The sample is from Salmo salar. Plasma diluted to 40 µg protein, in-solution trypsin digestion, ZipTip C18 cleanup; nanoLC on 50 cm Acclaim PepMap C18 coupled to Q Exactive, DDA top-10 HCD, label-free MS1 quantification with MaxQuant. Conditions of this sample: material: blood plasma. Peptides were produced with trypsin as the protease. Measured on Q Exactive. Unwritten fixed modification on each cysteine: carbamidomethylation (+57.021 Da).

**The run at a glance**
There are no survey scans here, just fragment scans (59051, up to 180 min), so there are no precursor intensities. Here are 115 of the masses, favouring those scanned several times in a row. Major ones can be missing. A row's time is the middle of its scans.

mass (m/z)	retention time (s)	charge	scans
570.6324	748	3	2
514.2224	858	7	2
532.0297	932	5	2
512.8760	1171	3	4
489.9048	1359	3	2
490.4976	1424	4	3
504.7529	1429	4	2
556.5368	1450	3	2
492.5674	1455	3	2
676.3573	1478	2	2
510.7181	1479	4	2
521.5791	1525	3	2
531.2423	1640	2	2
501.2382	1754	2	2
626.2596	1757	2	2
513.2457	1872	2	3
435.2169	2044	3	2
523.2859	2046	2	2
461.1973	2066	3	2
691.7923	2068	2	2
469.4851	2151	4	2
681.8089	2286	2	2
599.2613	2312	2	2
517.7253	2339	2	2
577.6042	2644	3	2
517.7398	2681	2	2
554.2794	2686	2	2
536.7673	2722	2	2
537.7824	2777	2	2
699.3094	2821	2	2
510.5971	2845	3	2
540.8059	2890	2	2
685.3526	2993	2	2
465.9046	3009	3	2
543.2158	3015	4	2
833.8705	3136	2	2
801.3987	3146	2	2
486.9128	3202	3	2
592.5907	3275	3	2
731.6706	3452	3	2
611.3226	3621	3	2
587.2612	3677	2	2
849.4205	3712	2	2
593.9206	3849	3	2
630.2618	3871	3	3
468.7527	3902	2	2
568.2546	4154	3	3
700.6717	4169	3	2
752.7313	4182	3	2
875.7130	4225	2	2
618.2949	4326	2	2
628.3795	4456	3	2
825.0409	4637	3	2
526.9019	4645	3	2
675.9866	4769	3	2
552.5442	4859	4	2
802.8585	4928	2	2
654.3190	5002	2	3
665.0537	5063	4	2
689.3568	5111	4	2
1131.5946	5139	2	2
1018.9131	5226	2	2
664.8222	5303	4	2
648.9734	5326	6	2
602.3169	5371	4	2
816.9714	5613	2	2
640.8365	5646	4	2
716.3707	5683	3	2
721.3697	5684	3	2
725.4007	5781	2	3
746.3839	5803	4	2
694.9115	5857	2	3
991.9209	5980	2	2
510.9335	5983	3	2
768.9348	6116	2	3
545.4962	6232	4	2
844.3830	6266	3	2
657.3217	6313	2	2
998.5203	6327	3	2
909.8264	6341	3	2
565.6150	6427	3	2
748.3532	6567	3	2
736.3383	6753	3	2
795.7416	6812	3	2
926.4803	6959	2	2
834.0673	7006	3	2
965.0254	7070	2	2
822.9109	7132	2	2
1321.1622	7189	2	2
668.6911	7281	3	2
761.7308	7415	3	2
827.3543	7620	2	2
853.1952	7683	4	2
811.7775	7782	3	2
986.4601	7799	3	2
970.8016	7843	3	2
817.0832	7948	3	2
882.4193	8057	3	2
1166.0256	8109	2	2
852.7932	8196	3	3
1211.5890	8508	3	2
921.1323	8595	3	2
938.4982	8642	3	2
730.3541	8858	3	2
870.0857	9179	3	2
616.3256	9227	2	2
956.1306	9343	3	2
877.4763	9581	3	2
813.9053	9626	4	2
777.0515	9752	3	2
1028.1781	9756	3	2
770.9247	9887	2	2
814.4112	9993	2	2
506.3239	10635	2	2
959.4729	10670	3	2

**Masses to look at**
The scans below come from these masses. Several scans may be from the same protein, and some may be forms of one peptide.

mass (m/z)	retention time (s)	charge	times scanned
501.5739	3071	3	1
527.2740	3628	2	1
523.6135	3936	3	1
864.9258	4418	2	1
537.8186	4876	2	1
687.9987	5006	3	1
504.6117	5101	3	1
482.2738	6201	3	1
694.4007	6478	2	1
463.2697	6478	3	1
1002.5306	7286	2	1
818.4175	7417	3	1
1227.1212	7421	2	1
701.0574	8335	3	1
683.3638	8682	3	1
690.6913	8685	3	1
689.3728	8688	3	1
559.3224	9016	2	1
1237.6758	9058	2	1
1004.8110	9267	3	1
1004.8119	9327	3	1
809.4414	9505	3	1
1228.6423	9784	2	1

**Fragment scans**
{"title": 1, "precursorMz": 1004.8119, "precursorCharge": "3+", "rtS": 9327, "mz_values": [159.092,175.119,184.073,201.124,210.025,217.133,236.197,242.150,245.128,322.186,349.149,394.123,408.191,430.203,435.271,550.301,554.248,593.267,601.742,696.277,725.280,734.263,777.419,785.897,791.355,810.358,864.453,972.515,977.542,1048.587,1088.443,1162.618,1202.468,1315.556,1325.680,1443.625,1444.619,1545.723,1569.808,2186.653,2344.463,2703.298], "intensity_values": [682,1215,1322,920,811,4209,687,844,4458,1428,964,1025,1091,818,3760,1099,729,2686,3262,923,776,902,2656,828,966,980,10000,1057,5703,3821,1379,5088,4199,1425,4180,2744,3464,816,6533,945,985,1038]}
Identified fragments:
* 175.119 = y1
* 201.124 = int. IS
* 217.133 = int. PF-CO
* 242.150 = int. LQ
* 245.128 = int. PF
* 322.186 = y2
* 349.149 = int. YNA
* 394.123 = int. DYD
* 408.191 = int. PFY
* 435.271 = y3
* 550.301 = y4
* 593.267 = int. PFYNA
* 601.742 = b10²⁺
* 696.277 = b6
* 777.419 = y6
* 791.355 = b7-H2O
* 864.453 = y7
* 977.542 = y8
* 1048.587 = y9
* 1162.618 = y10
* 1202.468 = b10
* 1315.556 = b11
* 1325.680 = y11
* 1443.625 = b12
* 1444.619 = b12 isotope
* 1569.808 = y13
Putative IDs:
* NPDMHTIDYDLQPFYNAISNLDIFR (confident)
From: Apolipoprotein B-100 (apoba, A0A1S3SQ44)

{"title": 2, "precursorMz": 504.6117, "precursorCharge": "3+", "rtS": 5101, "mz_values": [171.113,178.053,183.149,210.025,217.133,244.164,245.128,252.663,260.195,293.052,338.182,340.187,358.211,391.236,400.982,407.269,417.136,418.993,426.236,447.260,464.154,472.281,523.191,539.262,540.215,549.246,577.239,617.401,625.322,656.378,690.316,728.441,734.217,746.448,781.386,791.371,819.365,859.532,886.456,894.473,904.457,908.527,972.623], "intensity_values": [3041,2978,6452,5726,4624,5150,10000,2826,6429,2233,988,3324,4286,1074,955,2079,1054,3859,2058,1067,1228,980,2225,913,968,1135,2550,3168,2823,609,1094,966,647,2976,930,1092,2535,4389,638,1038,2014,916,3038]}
Identified fragments:
* 252.663 = y4²⁺
* 260.195 = y2
* 338.182 = int. SHI
* 340.187 = int. ELP
* 358.211 = int. LPF
* 407.269 = y3
* 523.191 = b5-NH3
* 540.215 = b5
* 617.401 = y5
* 728.441 = y6-H2O
* 746.448 = y6
* 859.532 = y7
* 972.623 = y8
Putative IDs:
* NSNSHIIELPFIK (confident)
From: Apolipoprotein B-100 (apoba, A0A1S3SQ44)

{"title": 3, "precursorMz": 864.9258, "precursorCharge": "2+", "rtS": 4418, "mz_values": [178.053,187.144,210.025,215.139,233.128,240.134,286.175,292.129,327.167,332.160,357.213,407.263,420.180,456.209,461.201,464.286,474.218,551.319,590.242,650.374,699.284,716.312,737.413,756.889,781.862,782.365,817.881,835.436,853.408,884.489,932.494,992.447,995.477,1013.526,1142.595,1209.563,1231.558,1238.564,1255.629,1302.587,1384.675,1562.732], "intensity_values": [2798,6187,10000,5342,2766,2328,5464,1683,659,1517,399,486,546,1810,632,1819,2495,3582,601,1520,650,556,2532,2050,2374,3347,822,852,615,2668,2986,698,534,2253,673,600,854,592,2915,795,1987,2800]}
Identified fragments:
* 292.129 = int. SGF
* 327.167 = b3-H2O
* 407.263 = y3
* 456.209 = b4-H2O
* 464.286 = y4
* 474.218 = b4
* 551.319 = y5
* 699.284 = b6-NH3
* 716.312 = b6
* 737.413 = y7
* 756.889 = y13²⁺
* 884.489 = y8
* 1013.526 = y9
* 1255.629 = y11
* 1384.675 = y12
Putative IDs:
* SEKENQEFSVSGFLK (confident)
From: Apolipoprotein B-100 (apoba, A0A1S3SQ44)

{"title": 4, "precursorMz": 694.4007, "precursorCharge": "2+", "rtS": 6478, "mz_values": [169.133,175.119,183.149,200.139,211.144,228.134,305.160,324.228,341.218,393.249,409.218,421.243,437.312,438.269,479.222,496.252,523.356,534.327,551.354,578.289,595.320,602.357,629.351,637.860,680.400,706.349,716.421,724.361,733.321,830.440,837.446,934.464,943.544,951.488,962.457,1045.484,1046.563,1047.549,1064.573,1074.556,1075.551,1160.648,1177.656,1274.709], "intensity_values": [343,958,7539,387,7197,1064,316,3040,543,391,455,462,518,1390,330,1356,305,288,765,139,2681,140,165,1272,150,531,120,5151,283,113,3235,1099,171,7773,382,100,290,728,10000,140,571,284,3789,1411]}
Identified fragments:
* 175.119 = y1
* 183.149 = a2
* 200.139 = int. LN-CO
* 211.144 = b2
* 228.134 = int. LN
* 305.160 = y2-NH3
* 324.228 = b3
* 341.218 = int. ILN
* 409.218 = y3
* 437.312 = b4
* 438.269 = int. PILN
* 479.222 = y4-NH3
* 496.252 = y4
* 523.356 = a5
* 534.327 = b5-NH3
* 551.354 = b5
* 578.289 = y5-NH3
* 595.320 = y5
* 629.351 = y11-NH3²⁺
* 637.860 = y11²⁺
* 680.400 = int. PILNIE
* 706.349 = y6-H2O
* 724.361 = y6
* 837.446 = y7
* 934.464 = y8-NH3
* 951.488 = y8
* 1046.563 = y9-H2O
* 1047.549 = y9-NH3
* 1064.573 = y9
* 1177.656 = y10
* 1274.709 = y11
Putative IDs:
* IPILNIEVSSFR (confident)
From: Apolipoprotein B-100 (apoba, A0A1S3SQ44)

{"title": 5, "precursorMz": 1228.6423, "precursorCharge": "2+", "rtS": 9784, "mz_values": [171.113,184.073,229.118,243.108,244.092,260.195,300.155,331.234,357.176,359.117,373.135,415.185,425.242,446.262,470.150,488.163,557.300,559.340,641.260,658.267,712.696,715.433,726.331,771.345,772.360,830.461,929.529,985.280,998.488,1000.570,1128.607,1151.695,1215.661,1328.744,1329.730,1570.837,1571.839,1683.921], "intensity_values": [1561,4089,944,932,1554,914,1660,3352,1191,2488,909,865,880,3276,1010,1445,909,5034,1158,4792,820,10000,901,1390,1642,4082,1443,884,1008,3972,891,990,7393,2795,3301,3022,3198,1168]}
Identified fragments:
* 171.113 = b2
* 229.118 = int. DI
* 243.108 = int. NQ
* 244.092 = int. DQ
* 260.195 = y2
* 300.155 = b3
* 331.234 = y3
* 357.176 = int. QDI
* 359.117 = int. DQD
* 373.135 = int. EDQ
* 415.185 = b4
* 446.262 = y4
* 488.163 = int. EDQD
* 559.340 = y5
* 658.267 = b6
* 715.433 = y7
* 771.345 = b7
* 830.461 = y8
* 929.529 = y9
* 998.488 = b9
* 1000.570 = y10
* 1128.607 = y11
* 1215.661 = y12
* 1328.744 = y13
* 1570.837 = y15
* 1571.839 = y15 isotope
* 1683.921 = y16
Putative IDs:
* VAEDQDILNQISQAVDGVLDALK selected as M+2 (confident)
From: Apolipoprotein B-100 (apoba, A0A1S3SQ44)

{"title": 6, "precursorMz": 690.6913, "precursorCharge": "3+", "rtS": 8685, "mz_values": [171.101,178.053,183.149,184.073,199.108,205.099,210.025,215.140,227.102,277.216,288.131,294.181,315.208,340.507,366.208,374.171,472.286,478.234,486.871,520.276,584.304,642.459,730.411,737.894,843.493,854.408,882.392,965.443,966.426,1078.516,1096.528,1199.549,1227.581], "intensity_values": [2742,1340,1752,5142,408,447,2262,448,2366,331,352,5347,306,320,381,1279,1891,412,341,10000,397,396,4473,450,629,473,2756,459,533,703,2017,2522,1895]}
Identified fragments:
* 199.108 = int. PE-CO
* 215.140 = int. IT
* 227.102 = int. PE
* 294.181 = y2
* 374.171 = int. PEF
* 520.276 = y4
* 584.304 = b5
* 730.411 = y6
* 843.493 = y7
* 882.392 = b7
* 1078.516 = b9-H2O
* 1096.528 = b9
* 1227.581 = b10
Putative IDs:
* LNLENFEITMLPIPEFK and a sodium ion in place of a proton (+21.982 Da), position not fixed by the fragments (possible)
From: Apolipoprotein B-100 (apoba, A0A1S3SQ44), if the peptide is right

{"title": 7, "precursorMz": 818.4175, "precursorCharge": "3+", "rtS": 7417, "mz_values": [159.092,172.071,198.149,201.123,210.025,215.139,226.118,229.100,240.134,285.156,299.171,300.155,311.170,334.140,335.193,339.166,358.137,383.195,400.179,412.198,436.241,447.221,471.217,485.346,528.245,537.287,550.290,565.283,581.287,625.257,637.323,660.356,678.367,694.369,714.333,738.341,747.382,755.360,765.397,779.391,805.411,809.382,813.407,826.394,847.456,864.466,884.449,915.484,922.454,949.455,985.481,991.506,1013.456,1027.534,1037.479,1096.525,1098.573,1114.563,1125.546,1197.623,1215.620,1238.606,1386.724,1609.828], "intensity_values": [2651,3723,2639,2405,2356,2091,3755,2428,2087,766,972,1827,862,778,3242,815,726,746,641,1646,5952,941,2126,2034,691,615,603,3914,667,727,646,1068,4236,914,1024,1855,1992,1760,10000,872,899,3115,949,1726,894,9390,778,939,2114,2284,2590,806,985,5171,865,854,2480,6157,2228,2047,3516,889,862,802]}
Identified fragments:
* 159.092 = y3-H2O²⁺
* 172.071 = b2
* 201.123 = int. SL
* 215.139 = int. LT
* 285.156 = b3
* 299.171 = int. NLA
* 300.155 = int. LEG
* 335.193 = y3
* 358.137 = int. DQN
* 400.179 = b4
* 436.241 = y4
* 471.217 = int. NIDQ
* 528.245 = b5
* 565.283 = y5
* 625.257 = b6-NH3
* 660.356 = y6-H2O
* 678.367 = y6
* 738.341 = b7-NH3
* 747.382 = y7-H2O
* 755.360 = b7
* 765.397 = y7
* 805.411 = y15-H2O²⁺
* 809.382 = b8-NH3
* 826.394 = b8
* 847.456 = y8-NH3
* 864.466 = y8
* 922.454 = b9-NH3
* 1027.534 = y9
* 1114.563 = y10
* 1125.546 = b11
* 1215.620 = y11
* 1609.828 = y15-H2O
Putative IDs:
* GNIDQNLALEGLTSYVSLETSTK (confident)
From: Apolipoprotein B-100 (apoba, A0A1S3SQ44)

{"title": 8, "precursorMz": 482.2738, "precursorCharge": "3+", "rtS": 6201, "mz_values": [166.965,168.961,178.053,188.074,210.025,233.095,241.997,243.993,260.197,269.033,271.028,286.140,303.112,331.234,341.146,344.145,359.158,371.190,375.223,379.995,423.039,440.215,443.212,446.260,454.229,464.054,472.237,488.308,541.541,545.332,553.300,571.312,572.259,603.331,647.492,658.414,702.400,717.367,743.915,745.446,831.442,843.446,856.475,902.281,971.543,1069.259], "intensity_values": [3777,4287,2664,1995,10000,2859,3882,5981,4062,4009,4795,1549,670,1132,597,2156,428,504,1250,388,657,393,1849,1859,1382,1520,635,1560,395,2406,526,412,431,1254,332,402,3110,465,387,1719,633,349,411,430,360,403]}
Identified fragments:
* 260.197 = y2
* 331.234 = y3
* 371.190 = b3
* 446.260 = y4
* 454.229 = b4-H2O
* 472.237 = b4
* 545.332 = y5
* 553.300 = b5-H2O
* 571.312 = b5
* 658.414 = y6
* 745.446 = y7
* 856.475 = y8-NH3
Putative IDs:
* IQETVQSLVDALK selected as M+1 (confident)
From: Apolipoprotein B-100 (apoba, A0A1S3SQ44)

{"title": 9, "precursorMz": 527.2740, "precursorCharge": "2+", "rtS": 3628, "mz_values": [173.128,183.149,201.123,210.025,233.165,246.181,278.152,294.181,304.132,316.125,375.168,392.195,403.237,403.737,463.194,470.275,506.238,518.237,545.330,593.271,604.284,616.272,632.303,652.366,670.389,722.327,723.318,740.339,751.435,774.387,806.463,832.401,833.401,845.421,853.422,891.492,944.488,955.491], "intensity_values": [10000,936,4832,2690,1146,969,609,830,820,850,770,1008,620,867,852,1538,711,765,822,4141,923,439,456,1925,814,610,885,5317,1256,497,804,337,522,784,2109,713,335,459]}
Identified fragments:
* 173.128 = a2
* 201.123 = b2
* 278.152 = y2
* 316.125 = int. SNN
* 375.168 = y3-NH3
* 392.195 = y3
* 463.194 = int. FSNN
* 506.238 = y4
* 593.271 = y5
* 722.327 = y6-H2O
* 723.318 = y6-NH3
* 740.339 = y6
* 853.422 = y7
Putative IDs:
* SLIFSNNMK (confident)
From: Apolipoprotein B-100 (apoba, A0A1S3SQ44)
Apparently also in the isolation window: VGM[Oxidation]VSASLFK/2 at m/z 527.78, with y2 294.181, b3 304.132, y6 652.366, y7 751.435, y9 955.491

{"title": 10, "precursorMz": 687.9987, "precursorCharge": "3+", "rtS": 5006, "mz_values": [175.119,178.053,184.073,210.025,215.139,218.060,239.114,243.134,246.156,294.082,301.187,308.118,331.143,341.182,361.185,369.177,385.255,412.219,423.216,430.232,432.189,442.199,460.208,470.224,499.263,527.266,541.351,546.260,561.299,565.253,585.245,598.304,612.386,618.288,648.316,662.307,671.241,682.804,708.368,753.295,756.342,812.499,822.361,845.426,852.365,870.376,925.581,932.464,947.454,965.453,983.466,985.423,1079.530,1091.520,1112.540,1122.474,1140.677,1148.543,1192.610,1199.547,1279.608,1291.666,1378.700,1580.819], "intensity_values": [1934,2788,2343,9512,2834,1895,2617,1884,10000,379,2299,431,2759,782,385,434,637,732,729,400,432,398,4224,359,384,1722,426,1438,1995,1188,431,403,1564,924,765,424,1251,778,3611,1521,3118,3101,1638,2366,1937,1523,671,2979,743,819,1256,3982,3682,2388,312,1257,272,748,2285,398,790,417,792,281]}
Identified fragments:
* 175.119 = y1
* 239.114 = b2
* 246.156 = y2
* 361.185 = y3
* 423.216 = y7²⁺
* 561.299 = y5
* 708.368 = y6
* 753.295 = b7-H2O
* 845.426 = y7
* 852.365 = b8-H2O
* 870.376 = b8
* 932.464 = y8
* 965.453 = b9-H2O
* 983.466 = b9
* 1079.530 = y9
* 1192.610 = y10
* 1199.547 = b11-H2O
* 1378.700 = y12
Putative IDs:
* HTMNAESVIFSHFTVDAR (confident)
From: Apolipoprotein B-100 (apoba, A0A1S3SQ44)

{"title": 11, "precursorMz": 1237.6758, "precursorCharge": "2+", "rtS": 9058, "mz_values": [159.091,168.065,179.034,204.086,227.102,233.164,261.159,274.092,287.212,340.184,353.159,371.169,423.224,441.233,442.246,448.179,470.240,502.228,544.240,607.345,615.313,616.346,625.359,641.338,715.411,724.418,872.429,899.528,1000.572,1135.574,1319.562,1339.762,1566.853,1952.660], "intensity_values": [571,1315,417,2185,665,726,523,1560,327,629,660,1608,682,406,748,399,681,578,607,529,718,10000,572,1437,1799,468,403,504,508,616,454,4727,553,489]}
Identified fragments:
* 159.091 = W immonium
* 227.102 = int. PE
* 233.164 = a2
* 261.159 = b2
* 340.184 = int. IPE
* 353.159 = int. PSW-H2O
* 371.169 = int. PSW
* 441.233 = int. PELT
* 448.179 = int. FENG
* 470.240 = int. VPSW
* 544.240 = b5-NH3
* 616.346 = y5
* 715.411 = y6
* 899.528 = y8
* 1000.572 = y9
* 1135.574 = b10
* 1339.762 = y12
Putative IDs:
* LFENGVTFNIPELTLAVPSWVK (probable)
From: Apolipoprotein B-100 (apoba, A0A1S3SQ44)

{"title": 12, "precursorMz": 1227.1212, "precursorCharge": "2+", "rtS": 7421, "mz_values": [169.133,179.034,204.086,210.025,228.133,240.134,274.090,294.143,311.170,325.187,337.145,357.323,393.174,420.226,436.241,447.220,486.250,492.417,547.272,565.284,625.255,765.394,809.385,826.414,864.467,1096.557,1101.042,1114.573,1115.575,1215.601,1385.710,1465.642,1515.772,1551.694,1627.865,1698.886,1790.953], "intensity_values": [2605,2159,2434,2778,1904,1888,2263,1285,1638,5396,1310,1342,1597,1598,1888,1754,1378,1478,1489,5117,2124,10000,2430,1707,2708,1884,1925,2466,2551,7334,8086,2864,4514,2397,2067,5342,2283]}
The same neutral mass as scan 7, at another charge and at about the same time. Recurring here: that scan's y4, y5, y7, y8, y10 and y11.
Identified fragments:
* 228.133 = int. NI
* 436.241 = y4
* 547.272 = y5-H2O
* 565.284 = y5
* 625.255 = b6-NH3
* 765.394 = y7
* 809.385 = b8-NH3
* 826.414 = b8
* 864.467 = y8
* 1096.557 = y10-H2O
* 1114.573 = y10
* 1115.575 = y10 isotope
* 1215.601 = y11
* 1385.710 = y13
* 1627.865 = y15
* 1698.886 = y16
Putative IDs:
* GNIDQNLALEGLTSYVSLETSTK (probable)
From: Apolipoprotein B-100 (apoba, A0A1S3SQ44)

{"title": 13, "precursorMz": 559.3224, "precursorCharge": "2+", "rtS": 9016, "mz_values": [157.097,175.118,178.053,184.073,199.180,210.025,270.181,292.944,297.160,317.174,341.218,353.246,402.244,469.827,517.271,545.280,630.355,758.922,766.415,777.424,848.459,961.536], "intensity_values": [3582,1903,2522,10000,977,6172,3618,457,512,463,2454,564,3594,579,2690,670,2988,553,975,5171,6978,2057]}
Identified fragments:
* 157.097 = b1
* 175.118 = y1
* 270.181 = b2
* 341.218 = b3
* 402.244 = y3
* 517.271 = y4
* 630.355 = y5
* 777.424 = y6
* 848.459 = y7
* 961.536 = y8
Putative IDs:
* [Carbamyl]-IIAFIDQVR (probable)
From: Apolipoprotein B-100 (apoba, A0A1S3SQ44)

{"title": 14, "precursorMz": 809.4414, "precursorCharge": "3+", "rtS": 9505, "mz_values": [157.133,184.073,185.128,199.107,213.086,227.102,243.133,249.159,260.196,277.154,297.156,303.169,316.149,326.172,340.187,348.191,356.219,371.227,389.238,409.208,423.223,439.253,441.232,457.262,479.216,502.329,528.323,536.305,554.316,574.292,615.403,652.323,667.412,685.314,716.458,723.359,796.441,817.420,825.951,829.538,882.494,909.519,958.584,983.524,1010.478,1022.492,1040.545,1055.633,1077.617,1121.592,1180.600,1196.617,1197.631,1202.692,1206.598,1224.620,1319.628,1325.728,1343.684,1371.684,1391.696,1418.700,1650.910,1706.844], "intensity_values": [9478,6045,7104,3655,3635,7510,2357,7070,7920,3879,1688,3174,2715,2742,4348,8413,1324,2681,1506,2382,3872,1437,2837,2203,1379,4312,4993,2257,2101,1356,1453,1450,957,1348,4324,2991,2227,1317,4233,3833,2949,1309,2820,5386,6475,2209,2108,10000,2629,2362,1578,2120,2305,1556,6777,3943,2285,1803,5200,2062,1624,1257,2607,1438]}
Identified fragments:
* 157.133 = a2
* 185.128 = b2
* 199.107 = int. PE-CO
* 227.102 = int. PE
* 243.133 = int. EI
* 249.159 = int. LY-CO
* 260.196 = y2
* 277.154 = int. LY
* 316.149 = int. LSD
* 326.172 = int. DLP
* 340.187 = int. PEI
* 348.191 = b3
* 356.219 = int. ILE
* 371.227 = y3-H2O
* 389.238 = y3
* 441.232 = int. PEIT
* 457.262 = int. EITI
* 479.216 = int. YLSD
* 502.329 = y4
* 528.323 = y9²⁺
* 554.316 = int. PEITI
* 615.403 = y5
* 716.458 = y6
* 825.951 = y14²⁺
* 829.538 = y7
* 882.494 = y15²⁺
* 958.584 = y8
* 983.524 = y17²⁺
* 1010.478 = b9
* 1055.633 = y9
* 1121.592 = y19²⁺
* 1196.617 = a11
* 1202.692 = y10
* 1206.598 = b11-H2O
* 1224.620 = b11
* 1343.684 = a12
* 1371.684 = b12
* 1650.910 = y14
Putative IDs:
* ALYLSDLPDLTFPEITILEIK, carrying a sodium ion in place of a proton (+21.982 Da) at an undetermined site (probable)
From: Apolipoprotein B-100 (apoba, A0A1S3SQ44)

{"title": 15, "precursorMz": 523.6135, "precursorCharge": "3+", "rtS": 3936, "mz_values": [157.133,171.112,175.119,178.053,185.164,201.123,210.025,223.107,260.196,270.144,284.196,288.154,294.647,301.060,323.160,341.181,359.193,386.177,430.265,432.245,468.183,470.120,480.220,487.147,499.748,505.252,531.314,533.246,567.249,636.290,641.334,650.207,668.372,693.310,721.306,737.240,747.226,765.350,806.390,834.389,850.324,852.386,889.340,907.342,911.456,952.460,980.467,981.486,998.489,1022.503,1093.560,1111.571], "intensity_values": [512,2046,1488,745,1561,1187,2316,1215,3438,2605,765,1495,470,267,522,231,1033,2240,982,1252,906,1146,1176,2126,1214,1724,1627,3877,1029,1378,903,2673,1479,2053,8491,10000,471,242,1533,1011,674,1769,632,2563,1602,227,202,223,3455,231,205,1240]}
Identified fragments:
* 260.196 = y2
* 270.144 = b3-H2O
* 284.196 = int. IAV
* 288.154 = b3
* 341.181 = b4-H2O
* 359.193 = b4
* 432.245 = y4
* 499.748 = y10²⁺
* 531.314 = y5
* 668.372 = y6
* 911.456 = y9
* 998.489 = y10
* 1093.560 = y11-H2O
* 1111.571 = y11
Putative IDs:
* SSIAVLSGDAHVGDLK (confident)
From: Apolipoprotein B-100 (apoba, A0A1S3SQ44)

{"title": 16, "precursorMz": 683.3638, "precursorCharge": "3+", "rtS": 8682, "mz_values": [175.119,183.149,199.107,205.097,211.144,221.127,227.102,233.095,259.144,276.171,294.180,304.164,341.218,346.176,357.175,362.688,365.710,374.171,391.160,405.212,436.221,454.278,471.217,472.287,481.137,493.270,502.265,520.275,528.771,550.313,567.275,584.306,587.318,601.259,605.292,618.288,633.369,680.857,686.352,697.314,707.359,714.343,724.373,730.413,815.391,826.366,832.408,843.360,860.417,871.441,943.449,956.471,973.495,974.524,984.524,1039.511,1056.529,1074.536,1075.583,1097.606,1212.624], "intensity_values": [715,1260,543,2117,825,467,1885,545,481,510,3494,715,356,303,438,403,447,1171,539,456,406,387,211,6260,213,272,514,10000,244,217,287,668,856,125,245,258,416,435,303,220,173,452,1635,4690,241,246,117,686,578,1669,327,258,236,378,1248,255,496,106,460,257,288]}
Identified fragments:
* 183.149 = int. LP-CO
* 199.107 = int. PE-CO
* 211.144 = int. LP
* 227.102 = int. PE
* 233.095 = int. TM
* 276.171 = y2-H2O
* 294.180 = y2
* 341.218 = b3
* 346.176 = int. ITM
* 357.175 = int. NLE
* 365.710 = y6²⁺
* 374.171 = int. PEF
* 391.160 = int. ENF
* 405.212 = y3-H2O
* 471.217 = int. NLEN
* 502.265 = y4-H2O
* 520.275 = y4
* 567.275 = b5-NH3
* 584.306 = b5
* 714.343 = b6-NH3
* 724.373 = y12-NH3²⁺
* 730.413 = y6
* 860.417 = b7
* 956.471 = b8-NH3
* 973.495 = b8
* 974.524 = y8
* 1056.529 = b9-H2O
* 1074.536 = b9
* 1075.583 = y9
Putative IDs:
* LNLENFEITMLPIPEFK (confident)
From: Apolipoprotein B-100 (apoba, A0A1S3SQ44)

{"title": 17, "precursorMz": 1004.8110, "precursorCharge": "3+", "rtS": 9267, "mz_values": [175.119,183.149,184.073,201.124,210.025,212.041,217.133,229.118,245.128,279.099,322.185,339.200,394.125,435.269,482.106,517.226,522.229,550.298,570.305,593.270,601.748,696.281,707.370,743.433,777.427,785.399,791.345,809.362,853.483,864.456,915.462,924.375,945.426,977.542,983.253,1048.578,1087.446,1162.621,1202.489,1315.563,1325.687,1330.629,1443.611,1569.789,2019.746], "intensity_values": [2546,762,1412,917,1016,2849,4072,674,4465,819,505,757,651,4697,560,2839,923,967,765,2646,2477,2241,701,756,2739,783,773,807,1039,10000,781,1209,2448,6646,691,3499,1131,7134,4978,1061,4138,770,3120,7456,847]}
Same precursor as scan 1. Recurring here: scan 1's y4, y6, y7, y8, y9, y10, y11 and y13.
Identified fragments:
* 175.119 = y1
* 201.124 = int. IS
* 217.133 = int. PF-CO
* 229.118 = int. ID
* 245.128 = int. PF
* 279.099 = int. DY
* 322.185 = y2
* 339.200 = int. LQP
* 394.125 = int. DYD
* 435.269 = y3
* 550.298 = y4
* 593.270 = int. PFYNA
* 601.748 = b10²⁺
* 696.281 = b6
* 777.427 = y6
* 785.399 = y13²⁺
* 791.345 = b7-H2O
* 809.362 = b7
* 864.456 = y7
* 924.375 = b8
* 977.542 = y8
* 1048.578 = y9
* 1087.446 = b9
* 1162.621 = y10
* 1202.489 = b10
* 1315.563 = b11
* 1325.687 = y11
* 1443.611 = b12
* 1569.789 = y13
Putative IDs:
* NPDMHTIDYDLQPFYNAISNLDIFR (confident)
From: Apolipoprotein B-100 (apoba, A0A1S3SQ44)

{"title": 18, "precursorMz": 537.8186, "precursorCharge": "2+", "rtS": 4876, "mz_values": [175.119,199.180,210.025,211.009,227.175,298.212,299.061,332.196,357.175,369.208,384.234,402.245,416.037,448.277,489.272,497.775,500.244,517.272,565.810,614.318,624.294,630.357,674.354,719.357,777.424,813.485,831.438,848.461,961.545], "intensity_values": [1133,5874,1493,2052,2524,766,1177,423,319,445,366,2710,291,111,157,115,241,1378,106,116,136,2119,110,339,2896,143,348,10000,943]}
Relative to scan 13, this peptide measures about 43.01 Da lighter. Recurring here: that scan's y1, y3, y4, y5, y6, y7 and y8. Moved by the same mass: scan 13's b2 to 227.175, b3 to 298.212.
Identified fragments:
* 175.119 = y1
* 199.180 = a2
* 227.175 = b2
* 298.212 = b3
* 332.196 = int. IAF
* 357.175 = int. IDQ
* 384.234 = y3-H2O
* 402.245 = y3
* 500.244 = y4-NH3
* 517.272 = y4
* 630.357 = y5
* 777.424 = y6
* 831.438 = y7-NH3
* 848.461 = y7
* 961.545 = y8
Putative IDs:
* IIAFIDQVR (confident)
From: Apolipoprotein B-100 (apoba, A0A1S3SQ44)

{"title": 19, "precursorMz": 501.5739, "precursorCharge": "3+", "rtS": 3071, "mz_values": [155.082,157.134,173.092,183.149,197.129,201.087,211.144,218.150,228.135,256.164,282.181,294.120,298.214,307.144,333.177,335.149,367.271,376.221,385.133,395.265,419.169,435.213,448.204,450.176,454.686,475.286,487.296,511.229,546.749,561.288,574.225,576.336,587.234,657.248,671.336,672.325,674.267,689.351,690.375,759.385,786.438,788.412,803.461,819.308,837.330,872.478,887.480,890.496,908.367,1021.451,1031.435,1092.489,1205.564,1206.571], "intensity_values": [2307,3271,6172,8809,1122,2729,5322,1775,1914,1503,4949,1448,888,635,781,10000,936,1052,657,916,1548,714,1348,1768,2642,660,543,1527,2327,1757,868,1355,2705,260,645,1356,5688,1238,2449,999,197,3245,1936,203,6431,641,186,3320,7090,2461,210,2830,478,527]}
Identified fragments:
* 173.092 = a2
* 183.149 = int. PL-CO
* 201.087 = b2
* 211.144 = int. PL
* 256.164 = int. ALA
* 282.181 = int. PLA
* 294.120 = y4²⁺
* 298.214 = int. LAL
* 335.149 = y2
* 395.265 = int. PLAL
* 419.169 = y6²⁺
* 450.176 = y3
* 454.686 = y7²⁺
* 511.229 = y8²⁺
* 546.749 = y9²⁺
* 587.234 = y4
* 674.267 = y5
* 837.330 = y6
* 908.367 = y7
* 1021.451 = y8
* 1092.489 = y9
* 1205.564 = y10
* 1206.571 = y10 isotope
Putative IDs:
* AEPLALAYSHDCR (confident)
From: Apolipoprotein B-100 (apoba, A0A1S3SQ44)

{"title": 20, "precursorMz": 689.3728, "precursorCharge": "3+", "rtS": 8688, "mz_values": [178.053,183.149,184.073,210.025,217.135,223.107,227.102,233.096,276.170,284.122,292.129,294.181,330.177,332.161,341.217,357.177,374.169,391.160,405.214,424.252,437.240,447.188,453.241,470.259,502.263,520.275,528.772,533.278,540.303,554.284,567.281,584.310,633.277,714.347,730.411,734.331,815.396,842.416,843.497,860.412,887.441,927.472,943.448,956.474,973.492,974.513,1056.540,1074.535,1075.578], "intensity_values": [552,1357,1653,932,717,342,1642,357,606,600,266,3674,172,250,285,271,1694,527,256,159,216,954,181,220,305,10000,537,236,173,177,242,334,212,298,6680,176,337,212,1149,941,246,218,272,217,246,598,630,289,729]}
Identified fragments:
* 227.102 = int. PE
* 276.170 = y2-H2O
* 294.181 = y2
* 341.217 = b3
* 357.177 = int. NLE
* 374.169 = int. PEF
* 391.160 = int. ENF
* 405.214 = y3-H2O
* 437.240 = int. PIPE
* 470.259 = b4
* 502.263 = y4-H2O
* 520.275 = y4
* 567.281 = b5-NH3
* 584.310 = int. PIPEF
* 714.347 = b6-NH3
* 730.411 = y6
* 843.497 = y7
* 860.412 = b7
* 956.474 = b8-NH3
* 973.492 = b8
* 1056.540 = b9-H2O
* 1074.535 = b9
Putative IDs:
* LNLENFEITM[Oxidation]LPIPEFK selected as M+2 (probable)
From: Apolipoprotein B-100 (apoba, A0A1S3SQ44)

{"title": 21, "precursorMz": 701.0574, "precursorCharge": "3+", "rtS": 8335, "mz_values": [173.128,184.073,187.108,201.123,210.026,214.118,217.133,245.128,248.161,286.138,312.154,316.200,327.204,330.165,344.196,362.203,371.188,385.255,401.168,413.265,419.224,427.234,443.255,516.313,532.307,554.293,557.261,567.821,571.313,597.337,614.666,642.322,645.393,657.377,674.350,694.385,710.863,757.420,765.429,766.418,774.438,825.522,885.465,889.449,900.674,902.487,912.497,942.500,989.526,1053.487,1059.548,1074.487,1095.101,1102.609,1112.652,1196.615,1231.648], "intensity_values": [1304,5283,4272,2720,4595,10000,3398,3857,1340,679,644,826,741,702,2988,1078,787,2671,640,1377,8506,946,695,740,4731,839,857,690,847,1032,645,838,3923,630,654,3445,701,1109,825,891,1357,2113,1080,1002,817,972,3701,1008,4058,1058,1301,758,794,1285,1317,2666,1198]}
Identified fragments:
* 173.128 = int. SL-CO
* 187.108 = int. VS
* 201.123 = int. SL
* 214.118 = b2
* 217.133 = int. PF-CO
* 245.128 = int. PF
* 248.161 = y2
* 312.154 = int. SLE-H2O
* 327.204 = b3
* 330.165 = int. SLE
* 344.196 = y3-H2O
* 362.203 = y3
* 419.224 = y4
* 532.307 = y5
* 554.293 = b5-NH3
* 571.313 = b5
* 645.393 = y6
* 757.420 = b7
* 774.438 = y7
* 885.465 = y8-NH3
* 902.487 = y8
* 989.526 = y9
* 1102.609 = y10
* 1112.652 = b10
* 1231.648 = y11
Putative IDs:
* VNLPFVSLELSQELLGNTK (confident)
From: Apolipoprotein B-100 (apoba, A0A1S3SQ44)

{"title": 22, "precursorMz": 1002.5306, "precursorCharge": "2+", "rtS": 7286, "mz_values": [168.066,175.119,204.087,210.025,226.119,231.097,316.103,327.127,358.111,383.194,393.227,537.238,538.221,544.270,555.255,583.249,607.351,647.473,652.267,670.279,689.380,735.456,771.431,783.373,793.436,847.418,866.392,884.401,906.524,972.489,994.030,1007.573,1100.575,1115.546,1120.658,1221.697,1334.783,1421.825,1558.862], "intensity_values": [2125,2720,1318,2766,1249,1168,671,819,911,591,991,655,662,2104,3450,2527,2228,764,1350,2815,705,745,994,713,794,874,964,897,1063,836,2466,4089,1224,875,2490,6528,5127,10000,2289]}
Identified fragments:
* 175.119 = y1
* 231.097 = b2
* 327.127 = b3-H2O
* 393.227 = y3
* 555.255 = a5
* 583.249 = b5
* 607.351 = y5
* 652.267 = b6-H2O
* 670.279 = b6
* 771.431 = y13-NH3²⁺
* 783.373 = b7
* 793.436 = y6
* 866.392 = b8-H2O
* 884.401 = b8
* 906.524 = y7
* 994.030 = precursor-NH3²⁺
* 1007.573 = y8
* 1120.658 = y9
* 1221.697 = y10
* 1334.783 = y11
* 1421.825 = y12
* 1558.862 = y13
Putative IDs:
* TENTHSLTLTLWTLAFR (confident)
From: Apolipoprotein B-100 (apoba, A0A1S3SQ44)

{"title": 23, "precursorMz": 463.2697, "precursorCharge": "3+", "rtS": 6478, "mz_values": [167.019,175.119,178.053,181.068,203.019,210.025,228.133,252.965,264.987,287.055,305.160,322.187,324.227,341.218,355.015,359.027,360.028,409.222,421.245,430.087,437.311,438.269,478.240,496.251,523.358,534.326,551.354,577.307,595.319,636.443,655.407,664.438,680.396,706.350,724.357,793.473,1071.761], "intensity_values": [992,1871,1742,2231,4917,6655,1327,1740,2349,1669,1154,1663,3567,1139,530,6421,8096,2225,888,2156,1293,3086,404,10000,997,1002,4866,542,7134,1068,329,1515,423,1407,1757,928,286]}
Same neutral mass as scan 4, in a different charge state and at about the same time. The peaks in common include that scan's b3, b4, b5, y1, y3, y4, y5 and y6.
Identified fragments:
* 175.119 = y1
* 228.133 = int. LN
* 305.160 = y2-NH3
* 322.187 = y2
* 324.227 = b3
* 341.218 = int. ILN
* 409.222 = y3
* 437.311 = b4
* 438.269 = int. PILN
* 478.240 = y4-H2O
* 496.251 = y4
* 523.358 = a5
* 534.326 = b5-NH3
* 551.354 = b5
* 577.307 = y5-H2O
* 595.319 = y5
* 636.443 = a6
* 664.438 = b6
* 680.396 = int. PILNIE
* 706.350 = y6-H2O
* 724.357 = y6
* 793.473 = b7
Putative IDs:
* IPILNIEVSSFR (confident)
From: Apolipoprotein B-100 (apoba, A0A1S3SQ44)

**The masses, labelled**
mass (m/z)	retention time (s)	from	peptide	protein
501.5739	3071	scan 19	AEPLALAYSHDCR	apoba
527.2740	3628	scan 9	SLIFSNNMK	apoba
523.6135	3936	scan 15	SSIAVLSGDAHVGDLK	apoba
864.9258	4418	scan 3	SEKENQEFSVSGFLK	apoba
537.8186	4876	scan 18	IIAFIDQVR	apoba
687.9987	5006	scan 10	HTMNAESVIFSHFTVDAR	apoba
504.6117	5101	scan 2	NSNSHIIELPFIK	apoba
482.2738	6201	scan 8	IQETVQSLVDALK selected as M+1	apoba
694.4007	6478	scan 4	IPILNIEVSSFR	apoba
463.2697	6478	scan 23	IPILNIEVSSFR	apoba
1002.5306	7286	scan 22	TENTHSLTLTLWTLAFR	apoba
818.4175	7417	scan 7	GNIDQNLALEGLTSYVSLETSTK	apoba
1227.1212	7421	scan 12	GNIDQNLALEGLTSYVSLETSTK	apoba
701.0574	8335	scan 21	VNLPFVSLELSQELLGNTK	apoba
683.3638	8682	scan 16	LNLENFEITMLPIPEFK	apoba
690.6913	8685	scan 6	LNLENFEITMLPIPEFK, carrying a sodium ion in place of a proton (+21.982 Da) at an undetermined site (only a guess)	apoba, if the peptide is right
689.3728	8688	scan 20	LNLENFEITM[Oxidation]LPIPEFK selected as M+2	apoba
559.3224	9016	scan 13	[Carbamyl]-IIAFIDQVR	apoba
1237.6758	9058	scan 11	LFENGVTFNIPELTLAVPSWVK	apoba
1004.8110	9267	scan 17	NPDMHTIDYDLQPFYNAISNLDIFR	apoba
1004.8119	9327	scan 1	NPDMHTIDYDLQPFYNAISNLDIFR	apoba
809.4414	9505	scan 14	ALYLSDLPDLTFPEITILEIK with a sodium ion in place of a proton (+21.982 Da) (unlocalised)	apoba
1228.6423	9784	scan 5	VAEDQDILNQISQAVDGVLDALK selected as M+2	apoba

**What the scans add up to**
- Scans 1, 2, 3, 4, 5, 7, 8, 9, 10, 11, 12, 13, 14, 15, 16, 17, 18, 19, 20, 21, 22 and 23: 17 peptides of Apolipoprotein B-100 (apoba, A0A1S3SQ44). These scans cover residues 1696-1704, 1712-1728, 1897-1909, 1990-2004, 2008-2020, 2317-2329, 2511-2533, 2597-2605, 2623-2643, 2652-2668, 2904-2921, 2931-2946, 3112-3136, 3183-3194, 3362-3380, 3406-3428 and 3665-3686 of its 4369 residues. Scan 6 may belong here too.